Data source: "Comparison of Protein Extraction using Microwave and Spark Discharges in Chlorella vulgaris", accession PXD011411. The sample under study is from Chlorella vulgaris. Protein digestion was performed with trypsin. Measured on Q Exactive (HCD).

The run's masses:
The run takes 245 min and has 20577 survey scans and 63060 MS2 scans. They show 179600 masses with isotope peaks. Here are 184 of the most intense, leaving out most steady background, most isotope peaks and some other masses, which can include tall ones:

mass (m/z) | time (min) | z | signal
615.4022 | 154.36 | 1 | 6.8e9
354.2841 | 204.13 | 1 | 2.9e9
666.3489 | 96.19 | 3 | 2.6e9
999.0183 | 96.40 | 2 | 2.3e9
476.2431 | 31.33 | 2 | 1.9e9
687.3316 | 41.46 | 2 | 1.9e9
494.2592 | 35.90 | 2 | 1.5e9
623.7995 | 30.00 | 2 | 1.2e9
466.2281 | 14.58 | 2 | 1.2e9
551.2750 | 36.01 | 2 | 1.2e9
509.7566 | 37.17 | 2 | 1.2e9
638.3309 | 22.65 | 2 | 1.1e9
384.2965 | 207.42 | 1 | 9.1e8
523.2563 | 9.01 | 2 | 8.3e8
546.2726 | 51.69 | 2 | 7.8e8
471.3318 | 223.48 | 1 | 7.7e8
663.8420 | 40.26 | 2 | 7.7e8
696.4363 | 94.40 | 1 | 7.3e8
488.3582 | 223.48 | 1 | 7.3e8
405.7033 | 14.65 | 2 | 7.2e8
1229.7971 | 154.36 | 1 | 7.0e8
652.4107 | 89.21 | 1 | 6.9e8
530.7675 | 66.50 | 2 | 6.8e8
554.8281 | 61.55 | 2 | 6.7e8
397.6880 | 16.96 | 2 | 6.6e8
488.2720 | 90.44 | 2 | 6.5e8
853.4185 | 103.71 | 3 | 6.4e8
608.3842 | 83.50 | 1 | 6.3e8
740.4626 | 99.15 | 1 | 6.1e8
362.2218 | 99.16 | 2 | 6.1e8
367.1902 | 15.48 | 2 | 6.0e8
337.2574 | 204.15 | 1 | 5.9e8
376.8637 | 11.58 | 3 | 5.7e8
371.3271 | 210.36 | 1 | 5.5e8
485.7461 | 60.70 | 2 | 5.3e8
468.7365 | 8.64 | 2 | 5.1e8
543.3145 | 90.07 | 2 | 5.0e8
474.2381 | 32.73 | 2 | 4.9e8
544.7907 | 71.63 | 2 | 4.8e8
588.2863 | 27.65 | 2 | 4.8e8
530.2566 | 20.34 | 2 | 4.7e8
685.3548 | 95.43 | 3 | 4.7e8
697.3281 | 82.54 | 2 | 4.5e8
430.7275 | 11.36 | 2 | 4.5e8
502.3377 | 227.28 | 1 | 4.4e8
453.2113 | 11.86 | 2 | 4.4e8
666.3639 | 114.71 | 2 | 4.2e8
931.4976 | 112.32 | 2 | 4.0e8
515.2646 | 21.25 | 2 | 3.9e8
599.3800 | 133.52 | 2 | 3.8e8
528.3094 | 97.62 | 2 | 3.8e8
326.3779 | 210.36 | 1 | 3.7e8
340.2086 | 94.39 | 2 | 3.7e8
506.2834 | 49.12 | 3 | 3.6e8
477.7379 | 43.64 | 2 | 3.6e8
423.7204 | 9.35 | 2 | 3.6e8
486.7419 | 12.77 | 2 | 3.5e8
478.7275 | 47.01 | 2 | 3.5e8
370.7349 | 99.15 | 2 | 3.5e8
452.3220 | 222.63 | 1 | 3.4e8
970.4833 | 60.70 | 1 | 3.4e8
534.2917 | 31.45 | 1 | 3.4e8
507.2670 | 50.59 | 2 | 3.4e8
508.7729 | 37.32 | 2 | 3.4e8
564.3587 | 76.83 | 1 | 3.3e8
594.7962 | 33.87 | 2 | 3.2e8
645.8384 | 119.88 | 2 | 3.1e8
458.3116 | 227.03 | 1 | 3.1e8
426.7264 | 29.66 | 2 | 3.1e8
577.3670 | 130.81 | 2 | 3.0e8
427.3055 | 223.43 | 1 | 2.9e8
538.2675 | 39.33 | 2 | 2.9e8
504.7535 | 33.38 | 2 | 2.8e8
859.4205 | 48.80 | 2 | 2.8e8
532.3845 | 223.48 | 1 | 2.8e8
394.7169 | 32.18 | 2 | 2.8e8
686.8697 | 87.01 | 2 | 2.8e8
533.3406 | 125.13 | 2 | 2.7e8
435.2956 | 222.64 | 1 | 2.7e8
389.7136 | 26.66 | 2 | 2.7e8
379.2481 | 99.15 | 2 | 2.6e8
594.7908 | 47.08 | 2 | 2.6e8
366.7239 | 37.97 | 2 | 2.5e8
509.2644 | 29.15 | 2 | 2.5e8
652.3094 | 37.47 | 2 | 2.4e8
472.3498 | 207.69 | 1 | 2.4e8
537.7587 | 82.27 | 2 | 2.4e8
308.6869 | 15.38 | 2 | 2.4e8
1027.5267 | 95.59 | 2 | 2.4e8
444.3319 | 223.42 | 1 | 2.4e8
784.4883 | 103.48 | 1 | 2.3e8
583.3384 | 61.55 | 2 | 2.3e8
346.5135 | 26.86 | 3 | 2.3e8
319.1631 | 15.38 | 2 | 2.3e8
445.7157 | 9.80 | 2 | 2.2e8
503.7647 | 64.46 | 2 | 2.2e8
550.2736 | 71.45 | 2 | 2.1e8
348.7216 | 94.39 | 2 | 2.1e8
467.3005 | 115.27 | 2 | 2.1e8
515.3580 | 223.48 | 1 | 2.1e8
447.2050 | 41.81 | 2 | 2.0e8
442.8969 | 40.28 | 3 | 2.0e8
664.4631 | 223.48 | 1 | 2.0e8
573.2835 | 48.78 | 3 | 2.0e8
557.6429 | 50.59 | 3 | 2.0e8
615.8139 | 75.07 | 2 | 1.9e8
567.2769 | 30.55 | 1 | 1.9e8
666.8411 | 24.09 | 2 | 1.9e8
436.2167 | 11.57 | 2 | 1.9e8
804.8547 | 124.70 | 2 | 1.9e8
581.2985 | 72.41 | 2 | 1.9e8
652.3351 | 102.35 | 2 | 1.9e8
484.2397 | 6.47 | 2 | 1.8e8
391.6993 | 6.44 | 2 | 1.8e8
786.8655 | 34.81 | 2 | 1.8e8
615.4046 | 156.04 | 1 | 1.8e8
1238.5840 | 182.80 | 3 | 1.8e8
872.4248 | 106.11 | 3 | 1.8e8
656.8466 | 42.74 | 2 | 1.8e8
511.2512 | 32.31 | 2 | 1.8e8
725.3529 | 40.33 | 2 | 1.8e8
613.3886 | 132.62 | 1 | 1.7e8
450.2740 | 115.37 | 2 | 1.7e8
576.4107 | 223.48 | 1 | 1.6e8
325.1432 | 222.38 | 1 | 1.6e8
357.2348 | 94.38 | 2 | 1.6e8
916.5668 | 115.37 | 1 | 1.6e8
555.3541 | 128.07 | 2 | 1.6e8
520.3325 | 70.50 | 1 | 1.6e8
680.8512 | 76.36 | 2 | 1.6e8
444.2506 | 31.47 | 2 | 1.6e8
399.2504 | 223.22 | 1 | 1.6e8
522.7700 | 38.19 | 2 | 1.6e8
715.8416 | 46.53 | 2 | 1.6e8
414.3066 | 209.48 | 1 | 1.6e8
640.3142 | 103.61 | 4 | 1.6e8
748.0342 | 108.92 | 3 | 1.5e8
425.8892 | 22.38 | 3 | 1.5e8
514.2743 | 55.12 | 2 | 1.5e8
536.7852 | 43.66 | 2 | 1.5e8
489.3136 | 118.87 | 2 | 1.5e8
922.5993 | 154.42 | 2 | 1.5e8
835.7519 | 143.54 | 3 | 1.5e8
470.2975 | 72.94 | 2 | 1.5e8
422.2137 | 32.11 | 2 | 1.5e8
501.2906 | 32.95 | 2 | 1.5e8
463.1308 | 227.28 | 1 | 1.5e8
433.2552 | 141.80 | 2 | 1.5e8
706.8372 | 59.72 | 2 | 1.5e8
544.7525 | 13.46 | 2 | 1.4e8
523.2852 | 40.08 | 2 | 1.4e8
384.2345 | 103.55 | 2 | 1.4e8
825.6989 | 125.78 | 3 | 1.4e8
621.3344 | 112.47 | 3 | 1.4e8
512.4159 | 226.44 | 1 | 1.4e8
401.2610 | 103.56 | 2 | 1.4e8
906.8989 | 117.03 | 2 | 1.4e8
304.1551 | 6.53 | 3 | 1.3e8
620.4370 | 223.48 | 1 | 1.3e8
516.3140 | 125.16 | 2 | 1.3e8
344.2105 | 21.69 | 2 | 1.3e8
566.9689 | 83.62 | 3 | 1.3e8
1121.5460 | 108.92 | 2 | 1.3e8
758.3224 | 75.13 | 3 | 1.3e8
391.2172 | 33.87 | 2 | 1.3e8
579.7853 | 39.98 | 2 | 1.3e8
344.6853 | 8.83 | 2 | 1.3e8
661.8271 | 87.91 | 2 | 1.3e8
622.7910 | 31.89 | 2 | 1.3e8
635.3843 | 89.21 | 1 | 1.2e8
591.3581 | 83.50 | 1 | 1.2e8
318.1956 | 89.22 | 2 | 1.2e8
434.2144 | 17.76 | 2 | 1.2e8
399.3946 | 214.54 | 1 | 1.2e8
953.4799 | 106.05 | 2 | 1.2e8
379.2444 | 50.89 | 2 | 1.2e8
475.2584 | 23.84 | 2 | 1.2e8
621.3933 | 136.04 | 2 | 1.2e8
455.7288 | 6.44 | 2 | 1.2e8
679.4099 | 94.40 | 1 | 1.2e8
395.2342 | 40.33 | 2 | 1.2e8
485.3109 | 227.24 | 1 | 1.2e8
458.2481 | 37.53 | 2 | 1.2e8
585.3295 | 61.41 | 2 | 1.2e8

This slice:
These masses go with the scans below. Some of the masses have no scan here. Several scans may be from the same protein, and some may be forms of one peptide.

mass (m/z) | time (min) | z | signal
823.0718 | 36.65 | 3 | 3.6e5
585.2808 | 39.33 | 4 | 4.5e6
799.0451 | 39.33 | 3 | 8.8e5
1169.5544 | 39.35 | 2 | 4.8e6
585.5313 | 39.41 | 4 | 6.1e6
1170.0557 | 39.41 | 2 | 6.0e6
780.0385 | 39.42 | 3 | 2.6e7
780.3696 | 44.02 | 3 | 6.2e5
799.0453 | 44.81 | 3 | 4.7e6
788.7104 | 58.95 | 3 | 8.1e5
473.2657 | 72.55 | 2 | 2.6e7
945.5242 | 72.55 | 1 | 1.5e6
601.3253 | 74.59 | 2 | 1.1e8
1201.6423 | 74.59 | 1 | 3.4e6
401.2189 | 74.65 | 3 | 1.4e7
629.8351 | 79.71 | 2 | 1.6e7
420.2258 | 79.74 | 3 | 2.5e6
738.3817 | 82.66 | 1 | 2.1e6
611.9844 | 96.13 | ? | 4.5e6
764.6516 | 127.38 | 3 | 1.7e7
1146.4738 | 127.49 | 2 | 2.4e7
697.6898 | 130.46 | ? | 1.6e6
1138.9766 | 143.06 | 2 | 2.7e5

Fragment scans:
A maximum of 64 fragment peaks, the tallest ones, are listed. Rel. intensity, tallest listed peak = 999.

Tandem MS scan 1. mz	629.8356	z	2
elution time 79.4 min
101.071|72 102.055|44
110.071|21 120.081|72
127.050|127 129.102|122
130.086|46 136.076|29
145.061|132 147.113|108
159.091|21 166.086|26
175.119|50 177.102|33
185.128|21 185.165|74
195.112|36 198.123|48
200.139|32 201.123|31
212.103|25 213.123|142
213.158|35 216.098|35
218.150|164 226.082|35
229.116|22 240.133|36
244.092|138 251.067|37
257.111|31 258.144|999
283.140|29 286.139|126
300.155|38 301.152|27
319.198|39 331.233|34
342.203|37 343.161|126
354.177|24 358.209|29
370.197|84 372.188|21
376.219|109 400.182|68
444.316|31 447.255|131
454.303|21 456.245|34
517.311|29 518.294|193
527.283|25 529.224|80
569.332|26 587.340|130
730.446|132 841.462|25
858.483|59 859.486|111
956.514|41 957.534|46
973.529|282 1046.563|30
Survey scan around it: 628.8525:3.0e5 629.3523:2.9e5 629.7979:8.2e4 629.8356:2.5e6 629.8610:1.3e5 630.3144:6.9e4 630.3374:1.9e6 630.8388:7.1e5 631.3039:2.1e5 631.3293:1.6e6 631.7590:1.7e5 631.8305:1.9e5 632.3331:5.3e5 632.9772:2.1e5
Ranked matches:
1) [Carbamidomethyl]-DINEVIAAGTAK (likely)
Explained peaks: 258.144 a2, 973.529 y10, 518.294 y6, 218.150 y2, 244.092 int NE, 145.061 a1, 730.446 y8, 447.255 y5, 286.139 b2, 343.161 int NEV, 129.102 y1-H2O, 859.486 y9, 376.219 y4, 147.113 y1, 529.224 b4, 185.165 int VI-CO, 400.182 b3, 130.086 y1-NH3, 102.055 Imm-E, 319.198 y3, 342.203 int EVI, 216.098 int NE-CO, 226.082 int NE-H2O, 213.158 int VI, 456.245 int INEV, 200.139 y2-H2O, 201.123 y2-NH3, 358.209 y4-H2O, 301.152 int AAGT, 185.128 int IA, 372.188 a3

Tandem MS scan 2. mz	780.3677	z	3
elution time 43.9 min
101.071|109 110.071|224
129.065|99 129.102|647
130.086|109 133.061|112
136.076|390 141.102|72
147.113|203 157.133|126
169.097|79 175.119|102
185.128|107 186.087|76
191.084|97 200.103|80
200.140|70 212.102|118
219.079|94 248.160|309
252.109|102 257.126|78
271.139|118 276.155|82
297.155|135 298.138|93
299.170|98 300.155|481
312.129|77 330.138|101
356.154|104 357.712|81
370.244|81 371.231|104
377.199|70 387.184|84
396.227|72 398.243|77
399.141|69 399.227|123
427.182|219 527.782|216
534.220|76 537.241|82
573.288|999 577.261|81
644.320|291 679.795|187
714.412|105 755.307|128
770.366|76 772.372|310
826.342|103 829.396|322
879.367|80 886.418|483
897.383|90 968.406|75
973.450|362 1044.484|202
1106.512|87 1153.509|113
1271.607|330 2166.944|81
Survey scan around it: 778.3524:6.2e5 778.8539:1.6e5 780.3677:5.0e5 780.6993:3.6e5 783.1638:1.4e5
Ranked matches:
1) LAN[Deamidated]VPSGGGGGGGGGGAAASGGGAAPAEEK (very likely)
Explained peaks: 573.288 y5, 129.102 y1-H2O, 886.418 y10, 300.155 b3, 973.450 y11, 829.396 y9, 772.372 y8, 644.320 y6, 427.182 int PAEE, 147.113 y1, 1044.484 y12, 297.155 int GAAP, 157.133 a2, 399.227 b4, 271.139 int GAAA, 1153.509 b16, 101.071 int GA-CO, 130.086 y1-NH3, 185.128 b2, 356.154 int PSGGG, 129.065 int GA, 298.138 int PAE, 387.184 y3-H2O, 276.155 y2, 200.103 int GAA, 169.097 int AP, 186.087 int GGA, 141.102 int AP-CO

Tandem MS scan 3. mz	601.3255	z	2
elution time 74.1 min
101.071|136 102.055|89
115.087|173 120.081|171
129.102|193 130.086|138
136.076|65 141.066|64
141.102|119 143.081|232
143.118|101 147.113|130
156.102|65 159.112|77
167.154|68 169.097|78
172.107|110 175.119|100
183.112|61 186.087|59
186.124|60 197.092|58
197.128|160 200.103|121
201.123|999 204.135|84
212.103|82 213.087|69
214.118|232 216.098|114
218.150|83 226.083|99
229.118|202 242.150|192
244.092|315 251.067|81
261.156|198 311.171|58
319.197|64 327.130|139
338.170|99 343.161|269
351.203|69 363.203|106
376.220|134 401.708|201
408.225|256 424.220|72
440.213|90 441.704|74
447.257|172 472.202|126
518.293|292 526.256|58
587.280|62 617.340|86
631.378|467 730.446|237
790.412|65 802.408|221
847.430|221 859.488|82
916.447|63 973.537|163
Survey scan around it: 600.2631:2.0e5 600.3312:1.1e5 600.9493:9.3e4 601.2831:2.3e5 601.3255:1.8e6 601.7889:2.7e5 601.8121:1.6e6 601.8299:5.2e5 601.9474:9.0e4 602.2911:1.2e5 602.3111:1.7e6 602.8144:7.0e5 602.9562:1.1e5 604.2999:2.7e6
Ranked matches:
1) DINEVIAAGTAK (near certain)
Explained peaks: 201.123 a2, 631.378 y7, 518.293 y6, 343.161 b3, 730.446 y8, 229.118 b2, 129.102 y1-H2O, 447.257 y5, 973.537 y10, 130.086 y1-NH3, 376.220 y4, 147.113 y1, 472.202 b4, 200.103 int AAG, 102.055 Imm-E, 218.150 y2, 859.488 y9, 319.197 y3

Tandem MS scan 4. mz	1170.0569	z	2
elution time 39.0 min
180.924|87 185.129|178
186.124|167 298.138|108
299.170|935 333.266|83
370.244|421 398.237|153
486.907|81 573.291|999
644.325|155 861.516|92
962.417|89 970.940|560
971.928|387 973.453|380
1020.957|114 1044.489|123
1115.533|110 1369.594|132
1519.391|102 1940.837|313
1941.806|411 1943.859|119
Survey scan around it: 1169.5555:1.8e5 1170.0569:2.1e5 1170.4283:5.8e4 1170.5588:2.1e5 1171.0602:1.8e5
Ranked matches:
1) LANVPSGGGGGGGGGGAAASGGGAAPAEEK at M+1 (very likely)
Explained peaks: 573.291 y5, 299.170 b3, 970.940 y26++, 370.244 a4, 973.453 y11, 1940.837 y26, 185.129 b2, 644.325 y6, 398.237 b4, 1044.489 y12, 1115.533 y13, 298.138 int PAE, 962.417 y26-NH3++

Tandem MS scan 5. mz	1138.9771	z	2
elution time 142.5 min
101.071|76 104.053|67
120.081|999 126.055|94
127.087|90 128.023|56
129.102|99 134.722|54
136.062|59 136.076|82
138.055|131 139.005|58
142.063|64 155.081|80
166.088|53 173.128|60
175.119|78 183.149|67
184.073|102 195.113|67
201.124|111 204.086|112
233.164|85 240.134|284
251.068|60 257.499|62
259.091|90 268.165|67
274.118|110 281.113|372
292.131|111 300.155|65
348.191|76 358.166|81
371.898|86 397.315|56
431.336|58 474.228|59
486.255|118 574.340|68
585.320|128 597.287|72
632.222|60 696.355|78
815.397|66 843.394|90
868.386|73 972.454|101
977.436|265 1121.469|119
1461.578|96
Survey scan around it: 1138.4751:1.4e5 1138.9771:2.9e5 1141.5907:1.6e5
Ranked matches:
1) KEEVVEEEEDEDMGFSLFD at M+1 (very likely)
Explained peaks: 120.081 Imm-F, 281.113 y2, 240.134 b2-H2O, 585.320 b5, 486.255 b4, 292.131 int GFS, 274.118 int GFS-H2O, 972.454 b8, 843.394 b7, 696.355 b6-H2O, 348.191 int FSL, 104.053 Imm-M

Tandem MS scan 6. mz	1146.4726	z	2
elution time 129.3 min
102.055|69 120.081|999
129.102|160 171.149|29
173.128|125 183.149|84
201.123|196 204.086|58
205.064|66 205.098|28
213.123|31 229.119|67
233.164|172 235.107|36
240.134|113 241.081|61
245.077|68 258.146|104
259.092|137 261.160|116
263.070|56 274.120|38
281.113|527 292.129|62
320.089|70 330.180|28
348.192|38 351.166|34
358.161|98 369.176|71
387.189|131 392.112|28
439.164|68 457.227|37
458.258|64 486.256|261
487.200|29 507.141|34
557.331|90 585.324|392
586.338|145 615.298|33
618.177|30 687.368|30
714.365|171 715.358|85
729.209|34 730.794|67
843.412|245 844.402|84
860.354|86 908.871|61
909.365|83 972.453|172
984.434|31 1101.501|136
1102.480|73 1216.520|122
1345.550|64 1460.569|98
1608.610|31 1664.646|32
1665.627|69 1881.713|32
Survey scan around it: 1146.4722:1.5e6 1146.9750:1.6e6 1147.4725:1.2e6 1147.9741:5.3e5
Ranked matches:
1) KEEVVEEEEDEDM[Oxidation]GFSLFD (near certain)
Explained peaks: 120.081 Imm-F, 281.113 y2, 585.324 b5, 486.256 b4, 843.412 b7, 201.123 int SL, 233.164 int LF-CO, 972.453 b8, 714.365 b6, 259.092 int EE, 1101.501 b9, 387.189 b3, 173.128 int SL-CO, 1216.520 b10, 261.160 int LF, 240.134 b2-H2O, 258.146 b2, 358.161 int EEV, 1460.569 b12, 557.331 a5, 369.176 b3-H2O, 320.089 int DM[Oxidation]G, 102.055 Imm-E, 245.077 int ED, 439.164 int M[Oxidation]GFS, 229.119 int EV, 730.794 b12++, 205.064 int M[Oxidation]G, 458.258 a4, 1345.550 b11, 292.129 int GFS, 241.081 int EE-H2O, 263.070 int DM[Oxidation], 348.192 int FSL, 274.120 int GFS-H2O, 457.227 int EEVV, 235.107 int FS, 507.141 int DEDM[Oxidation], 1881.713 b16-NH3, 1664.646 b14, 487.200 int VEEE, 392.112 int EDM[Oxidation], 205.098 int GF, 330.180 int FSL-H2O

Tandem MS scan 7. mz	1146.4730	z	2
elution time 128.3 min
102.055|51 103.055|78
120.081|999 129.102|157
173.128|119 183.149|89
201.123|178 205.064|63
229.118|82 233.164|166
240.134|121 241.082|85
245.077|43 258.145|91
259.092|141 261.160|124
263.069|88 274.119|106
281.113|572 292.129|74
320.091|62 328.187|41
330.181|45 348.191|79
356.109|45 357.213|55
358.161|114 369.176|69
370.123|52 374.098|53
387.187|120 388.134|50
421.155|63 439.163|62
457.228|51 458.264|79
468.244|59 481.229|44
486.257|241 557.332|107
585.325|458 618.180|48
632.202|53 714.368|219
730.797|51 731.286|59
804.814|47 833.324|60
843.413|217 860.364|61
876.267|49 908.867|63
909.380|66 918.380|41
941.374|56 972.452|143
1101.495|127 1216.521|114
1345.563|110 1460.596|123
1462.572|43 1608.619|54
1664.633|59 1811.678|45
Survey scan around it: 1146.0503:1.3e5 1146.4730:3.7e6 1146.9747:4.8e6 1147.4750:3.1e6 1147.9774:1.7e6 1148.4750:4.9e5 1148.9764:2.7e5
Same precursor as scan 6. Recurring here: scan 6's b8, b9, b10, b11, b12, b12++, b14 and y2.
Ranked matches:
1) KEEVVEEEEDEDM[Oxidation]GFSLFD (near certain)
Explained peaks: 120.081 Imm-F, 281.113 y2, 585.325 b5, 486.257 b4, 714.368 b6, 843.413 b7, 201.123 int SL, 233.164 int LF-CO, 972.452 b8, 259.092 int EE, 1101.495 b9, 261.160 int LF, 1460.596 b12, 240.134 b2-H2O, 387.187 b3, 173.128 int SL-CO, 358.161 int EEV, 1216.521 b10, 1345.563 b11, 557.332 a5, 274.119 int GFS-H2O, 258.145 b2, 263.069 int DM[Oxidation], 241.082 int EE-H2O, 229.118 int EV, 348.191 int FSL, 458.264 a4, 292.129 int GFS, 369.176 b3-H2O, 205.064 int M[Oxidation]G, 320.091 int DM[Oxidation]G, 439.163 int M[Oxidation]GFS, 468.244 b4-H2O, 1664.633 b14, 370.123 int EEE-H2O, 457.228 int EEVV, 102.055 Imm-E, 730.797 b12++, 388.134 int EEE, 330.181 int FSL-H2O, 481.229 y4, 245.077 int ED, 328.187 int EVV

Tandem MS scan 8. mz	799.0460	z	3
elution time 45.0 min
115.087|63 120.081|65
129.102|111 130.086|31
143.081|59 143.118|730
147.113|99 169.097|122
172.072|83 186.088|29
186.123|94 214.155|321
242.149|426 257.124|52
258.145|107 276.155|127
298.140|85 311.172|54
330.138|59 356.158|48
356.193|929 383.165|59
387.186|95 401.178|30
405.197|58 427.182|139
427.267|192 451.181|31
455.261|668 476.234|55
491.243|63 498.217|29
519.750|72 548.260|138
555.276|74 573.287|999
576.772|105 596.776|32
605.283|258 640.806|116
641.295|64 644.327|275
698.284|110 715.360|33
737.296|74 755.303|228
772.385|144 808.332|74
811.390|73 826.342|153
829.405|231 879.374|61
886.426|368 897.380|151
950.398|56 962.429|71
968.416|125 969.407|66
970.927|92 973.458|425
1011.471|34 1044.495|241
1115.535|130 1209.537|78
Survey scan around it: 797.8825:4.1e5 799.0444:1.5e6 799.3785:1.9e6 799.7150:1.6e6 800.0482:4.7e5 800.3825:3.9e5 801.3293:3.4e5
Compared with scan 2, the neutral mass is about 56.03 Da heavier. The peaks in common include that scan's y2, y5, y6, y8, y9, y10, y11 and y12. Shifted by that mass: scan 2's b3 to 356.193, b4 to 455.261.
Ranked matches:
1) [Carbamidomethyl]-LANVPSGGGGGGGGGGAAASGGGAAPAEEK (likely)
Explained peaks: 573.287 y5, 356.193 b3, 143.118 a1, 455.261 b4, 242.149 b2, 973.458 y11, 886.426 y10, 214.155 a2, 644.327 y6, 1044.495 y12, 829.405 y9, 427.267 a4, 772.385 y8, 427.182 int PAEE, 1115.535 y13, 276.155 y2, 169.097 int AP, 129.102 y1-H2O, 258.145 y2-H2O, 147.113 y1, 387.186 y3-H2O, 298.140 int PAE, 172.072 int GGG, 555.276 y5-H2O, 811.390 y9-H2O, 962.429 y26-NH3++, 115.087 int AA-CO, 143.081 int AA, 405.197 y3, 476.234 y4, 311.172 int NVP, 257.124 int GGAA, 356.158 int PSGGG, 1011.471 y27-H2O++, 715.360 y7, 130.086 y1-NH3, 186.088 int AN

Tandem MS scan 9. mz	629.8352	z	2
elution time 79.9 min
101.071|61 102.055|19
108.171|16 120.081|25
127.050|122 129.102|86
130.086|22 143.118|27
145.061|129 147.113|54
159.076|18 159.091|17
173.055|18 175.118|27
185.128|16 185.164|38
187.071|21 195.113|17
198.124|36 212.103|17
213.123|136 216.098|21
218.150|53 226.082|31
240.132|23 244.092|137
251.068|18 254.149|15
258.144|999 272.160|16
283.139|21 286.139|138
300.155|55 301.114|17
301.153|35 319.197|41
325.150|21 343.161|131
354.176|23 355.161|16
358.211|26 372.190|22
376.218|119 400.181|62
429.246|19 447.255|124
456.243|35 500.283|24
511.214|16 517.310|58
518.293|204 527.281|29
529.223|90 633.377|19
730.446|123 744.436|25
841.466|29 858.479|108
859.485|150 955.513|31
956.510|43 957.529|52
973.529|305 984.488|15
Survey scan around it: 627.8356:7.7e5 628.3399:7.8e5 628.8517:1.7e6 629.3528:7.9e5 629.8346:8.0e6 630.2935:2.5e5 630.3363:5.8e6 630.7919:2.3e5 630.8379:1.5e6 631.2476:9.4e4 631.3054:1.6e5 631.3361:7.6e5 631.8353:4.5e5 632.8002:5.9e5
Against scan 3, the neutral mass is about 57.02 Da heavier. Recurring here: that scan's y2, y3, y4, y5, y6, y8, y9 and y10. Moved by the same mass: that scan's b2 to 286.139, b3 to 400.181, b4 to 529.223.
Ranked matches:
1) [Carbamidomethyl]-DINEVIAAGTAK (likely)
2) D[Carbamidomethyl]INEVIAAGTAK (long shot)
Explained peaks (first sequence): 258.144 a2, 973.529 y10, 518.293 y6, 859.485 y9, 286.139 b2, 244.092 int NE, 343.161 int NEV, 145.061 a1, 447.255 y5, 730.446 y8, 376.218 y4, 529.223 b4, 129.102 y1-H2O, 400.181 b3, 147.113 y1, 218.150 y2, 956.510 y10-NH3, 319.197 y3, 456.243 int INEV, 226.082 int NE-H2O, 955.513 y10-H2O, 358.211 y4-H2O, 500.283 y6-H2O, 130.086 y1-NH3, 372.190 a3, 216.098 int NE-CO, 325.150 int NEV-H2O, 102.055 Imm-E, 429.246 y5-H2O, 159.076 int GT, 173.055 b1, 511.214 b4-H2O, 185.128 int IA

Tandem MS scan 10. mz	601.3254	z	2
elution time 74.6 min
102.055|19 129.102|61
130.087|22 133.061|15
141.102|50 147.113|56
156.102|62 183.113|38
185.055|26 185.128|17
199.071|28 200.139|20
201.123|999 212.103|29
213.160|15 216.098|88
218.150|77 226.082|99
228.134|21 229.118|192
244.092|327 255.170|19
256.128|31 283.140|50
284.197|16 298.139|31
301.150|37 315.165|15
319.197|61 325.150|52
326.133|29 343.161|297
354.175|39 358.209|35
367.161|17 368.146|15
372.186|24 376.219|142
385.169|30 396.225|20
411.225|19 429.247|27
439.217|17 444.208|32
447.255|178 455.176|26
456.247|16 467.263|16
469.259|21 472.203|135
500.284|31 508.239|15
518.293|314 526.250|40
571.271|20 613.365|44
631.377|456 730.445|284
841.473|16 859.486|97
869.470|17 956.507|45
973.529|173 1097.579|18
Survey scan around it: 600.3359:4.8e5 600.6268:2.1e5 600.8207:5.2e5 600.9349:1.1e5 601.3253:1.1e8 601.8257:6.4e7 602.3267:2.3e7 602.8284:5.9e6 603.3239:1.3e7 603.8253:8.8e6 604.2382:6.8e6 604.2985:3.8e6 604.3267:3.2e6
The same precursor as scan 3. Recurring here: scan 3's y3, y4, y5, y6, y7, y8, y9 and y10.
Ranked matches:
1) DINEVIAAGTAK (near certain)
Explained peaks: 201.123 a2, 631.377 y7, 244.092 int NE, 518.293 y6, 343.161 b3, 730.445 y8, 229.118 b2, 447.255 y5, 973.529 y10, 376.219 y4, 472.203 b4, 226.082 int NE-H2O, 859.486 y9, 216.098 int NE-CO, 218.150 y2, 129.102 y1-H2O, 319.197 y3, 147.113 y1, 325.150 b3-H2O, 956.507 y10-NH3, 613.365 y7-H2O, 301.150 int AAGT, 358.209 y4-H2O, 444.208 a4, 500.284 y6-H2O, 326.133 b3-NH3, 429.247 y5-H2O, 455.176 b4-NH3, 130.087 y1-NH3, 228.134 int IN, 571.271 b5, 200.139 y2-H2O, 102.055 Imm-E, 185.128 int IA, 284.197 int VIA, 456.247 int INEV, 841.473 y9-H2O, 213.160 int VI, 315.165 a3

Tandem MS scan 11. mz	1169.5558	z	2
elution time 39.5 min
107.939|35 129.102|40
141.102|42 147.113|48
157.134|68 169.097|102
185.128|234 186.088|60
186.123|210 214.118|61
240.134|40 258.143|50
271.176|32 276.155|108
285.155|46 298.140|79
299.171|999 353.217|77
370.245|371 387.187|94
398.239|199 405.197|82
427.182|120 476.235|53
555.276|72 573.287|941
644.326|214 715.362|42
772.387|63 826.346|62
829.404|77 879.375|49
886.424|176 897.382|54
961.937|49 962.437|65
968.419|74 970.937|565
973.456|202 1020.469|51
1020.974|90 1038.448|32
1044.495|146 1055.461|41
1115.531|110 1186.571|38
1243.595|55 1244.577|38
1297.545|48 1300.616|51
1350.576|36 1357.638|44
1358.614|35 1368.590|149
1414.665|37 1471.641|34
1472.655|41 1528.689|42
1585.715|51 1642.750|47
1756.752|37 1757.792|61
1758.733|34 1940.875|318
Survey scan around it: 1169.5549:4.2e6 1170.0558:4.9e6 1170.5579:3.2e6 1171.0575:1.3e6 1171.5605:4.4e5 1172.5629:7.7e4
Relative to scan 2, the neutral mass is about 0.98 Da lighter. The peaks in common include scan 2's y2, y5, y6, y8, y9, y10, y11 and y12. Shifted by that mass: scan 2's b3 to 299.171, b4 to 398.239.
Ranked matches:
1) LANVPSGGGGGGGGGGAAASGGGAAPAEEK (near certain)
Explained peaks: 299.171 b3, 573.287 y5, 970.937 y26++, 370.245 a4, 1940.875 y26, 185.128 b2, 644.326 y6, 186.123 int NV-CO, 973.456 y11, 398.239 b4, 886.424 y10, 1044.495 y12, 427.182 int PAEE, 1115.531 y13, 276.155 y2, 169.097 int AP, 387.187 y3-H2O, 1020.974 y27++ isotope, 405.197 y3, 298.140 int PAE, 829.404 y9, 555.276 y5-H2O, 157.134 a2, 962.437 y26-H2O++ isotope, 772.387 y8, 214.118 int NV, 186.088 int AN, 1243.595 y15, 476.235 y4, 1585.715 y21, 1300.616 y16, 1020.469 y27++, 258.143 y2-H2O, 961.937 y26-H2O++, 147.113 y1, 1642.750 y22, 285.155 int ANV, 1357.638 y17, 141.102 int AP-CO, 715.362 y7, 1528.689 y20, 129.102 y1-H2O, 240.134 int AAP, 1186.571 y14, 1414.665 y18, 271.176 a3

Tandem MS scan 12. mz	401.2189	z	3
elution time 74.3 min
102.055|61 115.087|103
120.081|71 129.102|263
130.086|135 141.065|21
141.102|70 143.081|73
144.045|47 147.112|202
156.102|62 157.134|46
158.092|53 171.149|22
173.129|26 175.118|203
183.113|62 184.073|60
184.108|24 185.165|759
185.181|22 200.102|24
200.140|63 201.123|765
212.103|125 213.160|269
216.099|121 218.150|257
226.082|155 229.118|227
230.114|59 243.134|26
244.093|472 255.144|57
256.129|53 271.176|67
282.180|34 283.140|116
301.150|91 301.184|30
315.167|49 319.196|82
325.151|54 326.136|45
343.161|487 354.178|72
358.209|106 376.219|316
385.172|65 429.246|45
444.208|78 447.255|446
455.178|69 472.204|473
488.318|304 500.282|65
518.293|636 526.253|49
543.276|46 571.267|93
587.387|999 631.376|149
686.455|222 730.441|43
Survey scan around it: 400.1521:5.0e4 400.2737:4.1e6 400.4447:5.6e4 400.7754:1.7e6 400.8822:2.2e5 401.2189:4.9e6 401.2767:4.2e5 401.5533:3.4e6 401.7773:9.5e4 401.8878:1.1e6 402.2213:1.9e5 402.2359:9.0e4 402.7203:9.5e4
The same neutral mass as scan 10, at another charge and at about the same time. The peaks in common include scan 10's y1, y2, y3, y4, y5, y6, y7 and y8.
Ranked matches:
1) DINEVIAAGTAK (near certain)
Explained peaks: 201.123 a2, 185.165 int VI-CO, 518.293 y6, 343.161 b3, 472.204 b4, 244.093 int NE, 447.255 y5, 376.219 y4, 213.160 int VI, 129.102 y1-H2O, 218.150 y2, 229.118 b2, 147.112 y1, 226.082 int NE-H2O, 631.376 y7, 130.086 y1-NH3, 212.103 int AGT-H2O, 216.099 int NE-CO, 358.209 y4-H2O, 115.087 int AA-CO, 571.267 b5, 301.150 int AAGT, 319.196 y3, 444.208 a4, 143.081 int AA, 455.178 b4-NH3, 500.282 y6-H2O, 200.140 y2-H2O, 102.055 Imm-E, 230.114 int AGT, 325.151 b3-H2O, 315.167 a3, 543.276 a5, 429.246 y5-H2O, 326.136 b3-NH3, 730.441 y8, 301.184 y3-H2O, 200.102 int AAG

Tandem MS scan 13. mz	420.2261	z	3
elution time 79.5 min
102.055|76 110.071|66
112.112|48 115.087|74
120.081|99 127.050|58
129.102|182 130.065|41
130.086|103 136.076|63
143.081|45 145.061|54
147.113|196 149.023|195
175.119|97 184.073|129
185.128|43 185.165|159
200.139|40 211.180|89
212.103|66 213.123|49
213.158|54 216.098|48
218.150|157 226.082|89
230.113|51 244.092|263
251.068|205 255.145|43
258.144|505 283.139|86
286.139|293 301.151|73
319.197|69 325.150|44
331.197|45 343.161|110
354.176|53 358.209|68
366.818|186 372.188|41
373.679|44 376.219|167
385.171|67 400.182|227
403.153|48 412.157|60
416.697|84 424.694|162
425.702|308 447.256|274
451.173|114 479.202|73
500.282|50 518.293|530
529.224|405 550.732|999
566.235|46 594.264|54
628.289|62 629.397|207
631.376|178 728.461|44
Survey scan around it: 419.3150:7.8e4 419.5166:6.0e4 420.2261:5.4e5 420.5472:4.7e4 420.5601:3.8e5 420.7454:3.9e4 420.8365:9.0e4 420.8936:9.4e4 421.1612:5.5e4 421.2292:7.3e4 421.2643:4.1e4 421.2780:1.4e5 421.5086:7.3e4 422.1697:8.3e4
Compared with scan 3, the neutral mass is about 57.02 Da heavier. Shared peaks include scan 3's y1, y2, y3, y4, y5, y6 and y7. Moved by the same mass: that scan's b2 to 286.139, b3 to 400.182, b4 to 529.224.
Ranked matches:
1) [Carbamidomethyl]-DINEVIAAGTAK (likely)
Explained peaks: 518.293 y6, 258.144 a2, 529.224 b4, 286.139 b2, 447.256 y5, 400.182 b3, 147.113 y1, 129.102 y1-H2O, 631.376 y7, 376.219 y4, 218.150 y2, 343.161 int NEV, 130.086 y1-NH3, 102.055 Imm-E, 301.151 int AAGT, 319.197 y3, 358.209 y4-H2O, 212.103 int AGT-H2O, 628.289 b5, 145.061 a1, 230.113 int AGT, 500.282 y6-H2O, 325.150 int NEV-H2O, 372.188 a3, 200.139 y2-H2O

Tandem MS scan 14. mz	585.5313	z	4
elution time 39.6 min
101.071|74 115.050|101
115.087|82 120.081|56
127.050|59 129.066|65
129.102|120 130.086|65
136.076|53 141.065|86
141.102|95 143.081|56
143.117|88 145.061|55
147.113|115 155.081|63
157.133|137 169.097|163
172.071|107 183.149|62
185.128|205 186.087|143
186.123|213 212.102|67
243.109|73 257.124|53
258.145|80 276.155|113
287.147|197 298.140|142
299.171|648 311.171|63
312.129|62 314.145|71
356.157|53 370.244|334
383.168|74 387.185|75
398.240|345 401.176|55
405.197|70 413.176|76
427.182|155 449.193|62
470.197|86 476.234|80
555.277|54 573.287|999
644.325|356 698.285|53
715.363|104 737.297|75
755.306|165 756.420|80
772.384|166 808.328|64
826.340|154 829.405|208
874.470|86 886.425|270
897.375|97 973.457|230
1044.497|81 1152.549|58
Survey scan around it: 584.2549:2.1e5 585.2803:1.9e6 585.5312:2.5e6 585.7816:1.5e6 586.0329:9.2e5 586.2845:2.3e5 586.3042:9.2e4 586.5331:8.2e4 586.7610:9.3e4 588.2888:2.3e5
Ranked matches:
1) LANVPSGGGGGGGGGGAAASGGGAAPAEEK at M+1 (near certain)
Explained peaks: 573.287 y5, 299.171 b3, 644.325 y6, 398.240 b4, 370.244 a4, 886.425 y10, 973.457 y11, 829.405 y9, 185.128 b2, 287.147 y5++, 772.384 y8, 169.097 int AP, 427.182 int PAEE, 186.087 int AN, 298.140 int PAE, 157.133 a2, 129.102 y1-H2O, 147.113 y1, 276.155 y2, 172.071 int GGG, 715.363 y7, 115.050 int GG, 141.102 int AP-CO, 115.087 int AA-CO, 1044.497 y12, 476.234 y4, 258.145 y2-H2O, 413.176 int PSGGGG, 387.185 y3-H2O, 101.071 int GA-CO, 243.109 int GGGA, 405.197 y3, 130.086 y1-NH3, 129.066 int GA, 311.171 int NVP, 127.050 int SG-H2O, 1152.549 b16, 143.081 int AA, 145.061 int SG, 555.277 y5-H2O, 257.124 int GGAA, 356.157 int PSGGG

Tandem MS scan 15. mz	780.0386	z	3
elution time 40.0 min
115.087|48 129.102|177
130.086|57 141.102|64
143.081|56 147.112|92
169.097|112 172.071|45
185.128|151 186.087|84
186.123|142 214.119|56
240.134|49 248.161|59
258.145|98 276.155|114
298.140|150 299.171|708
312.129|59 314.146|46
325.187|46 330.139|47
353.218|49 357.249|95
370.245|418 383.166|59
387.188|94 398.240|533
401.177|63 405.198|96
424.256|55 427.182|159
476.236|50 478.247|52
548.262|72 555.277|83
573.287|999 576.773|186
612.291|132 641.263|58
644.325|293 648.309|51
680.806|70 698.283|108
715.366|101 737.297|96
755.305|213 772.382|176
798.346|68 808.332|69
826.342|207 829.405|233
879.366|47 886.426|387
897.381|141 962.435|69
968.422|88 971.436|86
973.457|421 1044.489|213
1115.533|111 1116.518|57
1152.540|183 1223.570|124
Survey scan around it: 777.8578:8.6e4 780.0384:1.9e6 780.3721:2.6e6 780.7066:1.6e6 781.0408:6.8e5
Same neutral mass as scan 11, in a different charge state and at about the same time. Shared peaks include that scan's y6, y7, y8, y9, y10, y11, y12 and y13.
Ranked matches:
1) LANVPSGGGGGGGGGGAAASGGGAAPAEEK (near certain)
Explained peaks: 573.287 y5, 299.171 b3, 398.240 b4, 973.457 y11, 370.245 a4, 886.426 y10, 644.325 y6, 829.405 y9, 1044.489 y12, 1152.540 b16, 129.102 y1-H2O, 772.382 y8, 427.182 int PAEE, 185.128 b2, 298.140 int PAE, 186.123 int NV-CO, 1223.570 b17, 276.155 y2, 169.097 int AP, 1115.533 y13, 715.366 y7, 258.145 y2-H2O, 405.198 y3, 387.188 y3-H2O, 147.112 y1, 186.087 int AN, 555.277 y5-H2O, 141.102 int AP-CO, 130.086 y1-NH3, 143.081 int AA, 214.119 int NV, 476.236 y4, 240.134 int AAP, 115.087 int AA-CO, 172.071 int GGG

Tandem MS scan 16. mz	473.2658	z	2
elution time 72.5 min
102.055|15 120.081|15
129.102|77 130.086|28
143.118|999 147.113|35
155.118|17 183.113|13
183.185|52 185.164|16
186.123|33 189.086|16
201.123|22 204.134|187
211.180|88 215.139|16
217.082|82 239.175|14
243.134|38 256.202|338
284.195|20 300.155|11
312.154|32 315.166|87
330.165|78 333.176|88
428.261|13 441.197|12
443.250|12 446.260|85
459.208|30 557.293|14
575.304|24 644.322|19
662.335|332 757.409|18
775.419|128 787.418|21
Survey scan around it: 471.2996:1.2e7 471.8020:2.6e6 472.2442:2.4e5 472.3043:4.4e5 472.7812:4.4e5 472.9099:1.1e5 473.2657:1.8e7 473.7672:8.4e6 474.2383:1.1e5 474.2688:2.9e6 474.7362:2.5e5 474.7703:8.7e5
Ranked matches:
1) [Carbamidomethyl]-LLSELEGK (very likely)
Explained peaks: 143.118 a1, 256.202 a2, 662.335 y6, 204.134 y2, 775.419 y7, 333.176 y3, 315.166 y3-H2O, 446.260 y4, 217.082 int SE, 330.165 int LSE, 129.102 y1-H2O, 243.134 int EL, 147.113 y1, 186.123 y2-H2O, 312.154 int LSE-H2O, 459.208 int SELE, 130.086 y1-NH3, 575.304 y5, 201.123 int LS, 284.195 b2, 644.322 y6-H2O, 757.409 y7-H2O, 189.086 int SE-CO, 215.139 int EL-CO, 102.055 Imm-E, 557.293 y5-H2O, 183.113 int LS-H2O, 443.250 int LSEL, 300.155 int LEG

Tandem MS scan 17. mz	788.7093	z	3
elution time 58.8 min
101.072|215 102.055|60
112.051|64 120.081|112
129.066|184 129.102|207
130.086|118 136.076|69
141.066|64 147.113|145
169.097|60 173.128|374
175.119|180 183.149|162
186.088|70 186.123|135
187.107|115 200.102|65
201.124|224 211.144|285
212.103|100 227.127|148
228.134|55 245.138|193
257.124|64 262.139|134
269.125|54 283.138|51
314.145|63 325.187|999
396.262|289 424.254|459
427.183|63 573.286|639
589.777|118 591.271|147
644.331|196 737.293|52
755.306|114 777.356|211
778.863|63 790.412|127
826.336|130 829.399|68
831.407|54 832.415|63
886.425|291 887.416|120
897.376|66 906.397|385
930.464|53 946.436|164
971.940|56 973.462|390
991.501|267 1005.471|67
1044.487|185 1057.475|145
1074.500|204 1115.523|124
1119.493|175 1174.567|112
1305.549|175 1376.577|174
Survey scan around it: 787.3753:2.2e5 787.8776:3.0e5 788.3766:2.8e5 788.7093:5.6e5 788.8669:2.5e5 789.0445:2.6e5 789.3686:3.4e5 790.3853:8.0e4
Ranked matches:
1) [Delta:H(2)C(2)]-LANVPSGGGGGGGGGGAAASGGGAAPAEEK (toss-up)
Explained peaks: 325.187 b3, 573.286 y5, 424.254 b4, 973.462 y11, 886.425 y10, 396.262 a4, 211.144 b2, 129.102 y1-H2O, 644.331 y6, 1044.487 y12, 183.149 a2, 147.113 y1, 1115.523 y13, 130.086 y1-NH3, 186.088 int GGA, 829.399 y9, 200.102 int GAA, 257.124 int GGAA, 427.183 int PAEE, 102.055 Imm-E

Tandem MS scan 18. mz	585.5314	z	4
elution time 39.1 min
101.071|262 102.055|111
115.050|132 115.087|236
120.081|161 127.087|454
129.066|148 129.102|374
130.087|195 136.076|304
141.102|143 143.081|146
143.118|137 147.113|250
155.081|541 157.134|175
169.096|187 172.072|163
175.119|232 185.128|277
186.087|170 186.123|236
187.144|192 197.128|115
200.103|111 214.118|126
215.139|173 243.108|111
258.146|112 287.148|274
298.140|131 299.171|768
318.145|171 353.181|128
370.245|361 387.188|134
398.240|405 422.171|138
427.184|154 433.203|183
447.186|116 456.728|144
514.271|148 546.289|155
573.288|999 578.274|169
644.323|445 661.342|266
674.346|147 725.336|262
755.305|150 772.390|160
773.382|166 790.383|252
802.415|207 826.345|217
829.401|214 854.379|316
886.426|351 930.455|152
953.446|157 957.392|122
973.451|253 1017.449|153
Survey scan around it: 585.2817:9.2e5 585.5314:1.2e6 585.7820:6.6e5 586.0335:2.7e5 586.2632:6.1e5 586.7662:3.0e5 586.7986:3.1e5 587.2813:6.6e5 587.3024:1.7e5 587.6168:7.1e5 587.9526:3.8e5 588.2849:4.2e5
Ranked matches:
1) LANVPSGGGGGGGGGGAAASGGGAAPAEEK at M+1 (very likely)
Explained peaks: 573.288 y5, 299.171 b3, 644.323 y6, 398.240 b4, 129.102 y1-H2O, 370.245 a4, 886.426 y10, 185.128 b2, 287.148 y5++, 973.451 y11, 147.113 y1, 829.401 y9, 130.087 y1-NH3, 157.134 a2, 186.087 int GGA, 172.072 int GGG, 772.390 y8, 427.184 int PAEE, 387.188 y3-H2O, 298.140 int PAE, 214.118 int AAA, 258.146 y2-H2O, 243.108 int GGGA, 200.103 int GAA, 102.055 Imm-E

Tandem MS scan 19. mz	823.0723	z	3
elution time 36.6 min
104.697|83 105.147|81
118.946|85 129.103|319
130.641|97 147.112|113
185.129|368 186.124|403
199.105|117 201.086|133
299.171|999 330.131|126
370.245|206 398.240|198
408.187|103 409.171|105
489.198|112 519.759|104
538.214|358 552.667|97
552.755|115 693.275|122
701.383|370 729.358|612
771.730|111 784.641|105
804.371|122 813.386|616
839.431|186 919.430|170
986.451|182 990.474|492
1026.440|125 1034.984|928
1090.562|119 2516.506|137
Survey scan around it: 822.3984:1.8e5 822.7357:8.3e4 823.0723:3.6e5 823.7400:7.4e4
Ranked matches:
1) LANVPSGGGGGGGGGGAAASGGGAAPAEEKK at M+1 (toss-up)
Explained peaks: 299.171 b3, 1034.984 y27++, 701.383 y6, 185.129 b2, 129.103 y1-H2O, 370.245 a4, 398.240 b4, 986.451 y26++, 330.131 int AEE, 147.112 y1

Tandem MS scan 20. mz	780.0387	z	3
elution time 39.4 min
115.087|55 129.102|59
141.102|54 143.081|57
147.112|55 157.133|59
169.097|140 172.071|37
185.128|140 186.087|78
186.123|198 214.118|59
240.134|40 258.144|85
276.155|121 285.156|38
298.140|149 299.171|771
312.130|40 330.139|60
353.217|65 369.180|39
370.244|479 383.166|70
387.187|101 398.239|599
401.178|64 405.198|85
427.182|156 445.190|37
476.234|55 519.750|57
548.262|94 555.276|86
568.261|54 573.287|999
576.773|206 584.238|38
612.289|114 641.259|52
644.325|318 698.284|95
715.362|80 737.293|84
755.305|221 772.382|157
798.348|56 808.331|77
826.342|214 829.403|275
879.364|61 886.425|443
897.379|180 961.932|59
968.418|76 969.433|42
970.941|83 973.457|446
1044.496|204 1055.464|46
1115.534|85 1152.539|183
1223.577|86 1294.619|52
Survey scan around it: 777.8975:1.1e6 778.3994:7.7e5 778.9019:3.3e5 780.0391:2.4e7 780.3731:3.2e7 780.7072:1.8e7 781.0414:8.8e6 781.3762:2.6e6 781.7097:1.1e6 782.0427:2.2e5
The same precursor as scan 15. Shared peaks include that scan's y6, y7, y8, y9, y10, y11, y12 and y13.
Ranked matches:
1) LANVPSGGGGGGGGGGAAASGGGAAPAEEK (near certain)
Explained peaks: 573.287 y5, 299.171 b3, 398.239 b4, 370.244 a4, 973.457 y11, 886.425 y10, 644.325 y6, 829.403 y9, 1044.496 y12, 186.123 int NV-CO, 1152.539 b16, 772.382 y8, 427.182 int PAEE, 298.140 int PAE, 169.097 int AP, 185.128 b2, 276.155 y2, 387.187 y3-H2O, 555.276 y5-H2O, 1223.577 b17, 258.144 y2-H2O, 1115.534 y13, 405.198 y3, 970.941 y26++, 715.362 y7, 186.087 int AN, 157.133 a2, 961.932 y26-H2O++, 214.118 int NV, 129.102 y1-H2O, 143.081 int AA, 147.112 y1, 115.087 int AA-CO, 476.234 y4, 141.102 int AP-CO, 1294.619 b18, 240.134 int AAP, 285.156 int ANV, 172.071 int GGG

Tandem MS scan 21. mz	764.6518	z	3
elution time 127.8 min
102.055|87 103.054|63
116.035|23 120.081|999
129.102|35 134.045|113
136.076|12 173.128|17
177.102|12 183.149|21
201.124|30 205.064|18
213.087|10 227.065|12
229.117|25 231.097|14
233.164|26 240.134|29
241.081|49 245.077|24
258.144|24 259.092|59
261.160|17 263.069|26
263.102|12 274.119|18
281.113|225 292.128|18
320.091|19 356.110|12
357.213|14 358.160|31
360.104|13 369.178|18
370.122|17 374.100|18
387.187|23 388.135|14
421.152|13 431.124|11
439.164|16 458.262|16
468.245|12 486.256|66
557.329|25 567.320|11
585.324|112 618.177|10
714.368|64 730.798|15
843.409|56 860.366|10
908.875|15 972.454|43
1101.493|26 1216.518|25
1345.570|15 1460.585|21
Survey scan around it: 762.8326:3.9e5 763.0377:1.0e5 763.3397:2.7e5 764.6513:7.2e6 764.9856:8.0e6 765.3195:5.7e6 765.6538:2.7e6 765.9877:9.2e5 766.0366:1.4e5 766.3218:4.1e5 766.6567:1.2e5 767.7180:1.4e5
The same neutral mass as scan 7, at another charge and at about the same time. Recurring here: that scan's b7, b8, b9, b10, b11, b12, b12++ and y2.
Ranked matches:
1) KEEVVEEEEDEDM[Oxidation]GFSLFD (near certain)
Explained peaks: 120.081 Imm-F, 281.113 y2, 134.045 y1, 585.324 b5, 102.055 Imm-E, 486.256 b4, 714.368 b6, 259.092 int EE, 843.409 b7, 241.081 int EE-H2O, 972.454 b8, 358.160 int EEV, 201.124 int SL, 240.134 b2-H2O, 263.069 int DM[Oxidation], 1101.493 b9, 233.164 int LF-CO, 229.117 int EV, 1216.518 b10, 557.329 a5, 258.144 b2, 245.077 int ED, 387.187 b3, 116.035 y1-H2O, 1460.585 b12, 320.091 int DM[Oxidation]G, 205.064 int M[Oxidation]G, 292.128 int GFS, 369.178 b3-H2O, 274.119 int GFS-H2O, 261.160 int LF, 173.128 int SL-CO, 370.122 int EEE-H2O, 458.262 a4, 439.164 int M[Oxidation]GFS, 1345.570 b11, 730.798 b12++, 388.135 int EEE, 231.097 int EE-CO, 360.104 int DED, 227.065 int ED-H2O, 263.102 y2-H2O, 468.245 b4-H2O

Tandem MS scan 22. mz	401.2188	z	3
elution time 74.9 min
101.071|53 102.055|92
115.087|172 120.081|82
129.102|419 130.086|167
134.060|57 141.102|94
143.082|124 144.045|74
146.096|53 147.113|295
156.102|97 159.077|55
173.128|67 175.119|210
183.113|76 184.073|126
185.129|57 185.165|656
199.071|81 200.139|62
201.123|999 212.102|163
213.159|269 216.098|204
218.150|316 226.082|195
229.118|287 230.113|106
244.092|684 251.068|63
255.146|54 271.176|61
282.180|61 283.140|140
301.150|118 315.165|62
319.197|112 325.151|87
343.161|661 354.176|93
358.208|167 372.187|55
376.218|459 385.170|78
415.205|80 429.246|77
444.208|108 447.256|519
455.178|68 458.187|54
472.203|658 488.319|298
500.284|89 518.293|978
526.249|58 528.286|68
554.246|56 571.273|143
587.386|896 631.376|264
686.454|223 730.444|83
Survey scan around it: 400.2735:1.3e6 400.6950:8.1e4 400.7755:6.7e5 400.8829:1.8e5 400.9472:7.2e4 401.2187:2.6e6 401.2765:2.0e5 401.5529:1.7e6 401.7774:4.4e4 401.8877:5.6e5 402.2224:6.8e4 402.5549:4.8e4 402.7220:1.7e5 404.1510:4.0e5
The same precursor as scan 12. Shared peaks include that scan's y1, y2, y3, y4, y5, y6, y7 and y8.
Ranked matches:
1) DINEVIAAGTAK (near certain)
Explained peaks: 201.123 a2, 518.293 y6, 244.092 int NE, 343.161 b3, 472.203 b4, 185.165 int VI-CO, 447.256 y5, 376.218 y4, 129.102 y1-H2O, 218.150 y2, 147.113 y1, 229.118 b2, 213.159 int VI, 631.376 y7, 216.098 int NE-CO, 226.082 int NE-H2O, 115.087 int AA-CO, 130.086 y1-NH3, 358.208 y4-H2O, 212.102 int AGT-H2O, 571.273 b5, 143.082 int AA, 301.150 int AAGT, 319.197 y3, 444.208 a4, 230.113 int AGT, 102.055 Imm-E, 500.284 y6-H2O, 325.151 b3-H2O, 730.444 y8, 429.246 y5-H2O, 455.178 b4-NH3, 315.165 a3, 200.139 y2-H2O, 185.129 int IA, 554.246 b5-NH3, 159.077 int GT

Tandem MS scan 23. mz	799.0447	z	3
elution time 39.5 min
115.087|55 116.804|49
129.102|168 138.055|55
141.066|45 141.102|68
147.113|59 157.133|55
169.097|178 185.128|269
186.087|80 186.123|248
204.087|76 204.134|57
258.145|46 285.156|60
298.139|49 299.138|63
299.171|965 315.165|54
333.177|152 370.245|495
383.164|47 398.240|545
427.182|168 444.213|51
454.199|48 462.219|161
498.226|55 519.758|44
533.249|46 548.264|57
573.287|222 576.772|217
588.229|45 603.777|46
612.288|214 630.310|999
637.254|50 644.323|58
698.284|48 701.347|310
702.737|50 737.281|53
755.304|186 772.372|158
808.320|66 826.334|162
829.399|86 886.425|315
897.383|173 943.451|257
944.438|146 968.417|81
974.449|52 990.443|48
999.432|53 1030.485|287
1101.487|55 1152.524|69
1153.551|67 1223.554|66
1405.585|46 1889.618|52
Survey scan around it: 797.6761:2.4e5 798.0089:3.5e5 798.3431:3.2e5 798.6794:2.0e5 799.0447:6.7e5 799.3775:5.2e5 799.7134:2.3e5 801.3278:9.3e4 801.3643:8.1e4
Compared with scan 11, the neutral mass is about 57.02 Da heavier. Shared peaks include that scan's b2, b3, b4 and y1. Moved by the same mass: that scan's y2 to 333.177, y3 to 462.219, y4 to 533.249, y5 to 630.310, y6 to 701.347.
Ranked matches:
1) LANVPSGGGGGGGGGGAAASGGGAAPAEE[Carbamidomethyl]K (likely)
Explained peaks: 630.310 y5, 299.171 b3, 398.240 b4, 370.245 a4, 886.425 y9, 701.347 y6, 1030.485 y11, 185.128 b2, 943.451 y10, 612.288 y5-H2O, 169.097 int AP, 129.102 y1-H2O, 462.219 y3, 772.372 y7, 333.177 y2, 829.399 y8, 186.087 int AN, 1152.524 b16, 141.102 int AP-CO, 1223.554 b17, 285.156 int ANV, 147.113 y1, 157.133 a2, 315.165 y2-H2O, 999.432 y26++, 444.213 y3-H2O, 298.139 int PAE, 990.443 y26-H2O++, 533.249 y4

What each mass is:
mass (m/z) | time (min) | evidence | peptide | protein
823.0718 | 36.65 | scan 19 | LANVPSGGGGGGGGGGAAASGGGAAPAEEKK at M+1 (uncertain) | 60S acidic ribosomal protein P2 (A0A9D4TUK1), if the peptide is right
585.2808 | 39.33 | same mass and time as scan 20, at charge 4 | LANVPSGGGGGGGGGGAAASGGGAAPAEEK | 60S acidic ribosomal protein P2 (A0A9D4TUK1)
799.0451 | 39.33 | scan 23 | LANVPSGGGGGGGGGGAAASGGGAAPAEE[Carbamidomethyl]K (uncertain) | 60S acidic ribosomal protein P2 (A0A9D4TUK1), if the peptide is right
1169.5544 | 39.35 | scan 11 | LANVPSGGGGGGGGGGAAASGGGAAPAEEK | 60S acidic ribosomal protein P2 (A0A9D4TUK1)
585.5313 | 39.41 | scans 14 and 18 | LANVPSGGGGGGGGGGAAASGGGAAPAEEK at M+1 | 60S acidic ribosomal protein P2 (A0A9D4TUK1)
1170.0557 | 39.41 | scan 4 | LANVPSGGGGGGGGGGAAASGGGAAPAEEK at M+1 | 60S acidic ribosomal protein P2 (A0A9D4TUK1)
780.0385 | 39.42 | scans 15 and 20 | LANVPSGGGGGGGGGGAAASGGGAAPAEEK | 60S acidic ribosomal protein P2 (A0A9D4TUK1)
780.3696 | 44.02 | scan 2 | LAN[Deamidated]VPSGGGGGGGGGGAAASGGGAAPAEEK | 60S acidic ribosomal protein P2 (A0A9D4TUK1)
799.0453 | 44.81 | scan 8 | [Carbamidomethyl]-LANVPSGGGGGGGGGGAAASGGGAAPAEEK (uncertain) | 60S acidic ribosomal protein P2 (A0A9D4TUK1), if the peptide is right
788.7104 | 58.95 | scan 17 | [Delta:H(2)C(2)]-LANVPSGGGGGGGGGGAAASGGGAAPAEEK (only a guess) | 60S acidic ribosomal protein P2 (A0A9D4TUK1), if the peptide is right
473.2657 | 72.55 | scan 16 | [Carbamidomethyl]-LLSELEGK | 60S acidic ribosomal protein P2 (A0A9D4TUK1)
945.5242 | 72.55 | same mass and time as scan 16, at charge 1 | [Carbamidomethyl]-LLSELEGK | 60S acidic ribosomal protein P2 (A0A9D4TUK1)
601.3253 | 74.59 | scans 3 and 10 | DINEVIAAGTAK | 60S acidic ribosomal protein P2 (A0A9D4TUK1)
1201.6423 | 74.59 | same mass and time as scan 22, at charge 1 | DINEVIAAGTAK | 60S acidic ribosomal protein P2 (A0A9D4TUK1)
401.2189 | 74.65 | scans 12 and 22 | DINEVIAAGTAK | 60S acidic ribosomal protein P2 (A0A9D4TUK1)
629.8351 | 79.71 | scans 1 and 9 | [Carbamidomethyl]-DINEVIAAGTAK (site uncertain) | 60S acidic ribosomal protein P2 (A0A9D4TUK1)
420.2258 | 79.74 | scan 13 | [Carbamidomethyl]-DINEVIAAGTAK (uncertain) | 60S acidic ribosomal protein P2 (A0A9D4TUK1), if the peptide is right
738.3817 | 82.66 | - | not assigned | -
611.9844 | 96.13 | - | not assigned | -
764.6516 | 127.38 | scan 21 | KEEVVEEEEDEDM[Oxidation]GFSLFD | 60S acidic ribosomal protein P2 (A0A9D4TUK1)
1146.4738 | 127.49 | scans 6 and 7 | KEEVVEEEEDEDM[Oxidation]GFSLFD | 60S acidic ribosomal protein P2 (A0A9D4TUK1)
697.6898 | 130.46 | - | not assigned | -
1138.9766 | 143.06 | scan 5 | KEEVVEEEEDEDMGFSLFD at M+1 | 60S acidic ribosomal protein P2 (A0A9D4TUK1)

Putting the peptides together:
- Scans 2, 3, 4, 5, 6, 7, 9, 10, 11, 12, 14, 15, 16, 18, 20, 21 and 22: 4 peptides of 60S acidic ribosomal protein P2 (D9Q98_003054, A0A9D4TUK1). These scans cover residues 42-110 of its 110 residues. Scans 1, 8, 13, 17, 19 and 23 may belong here too.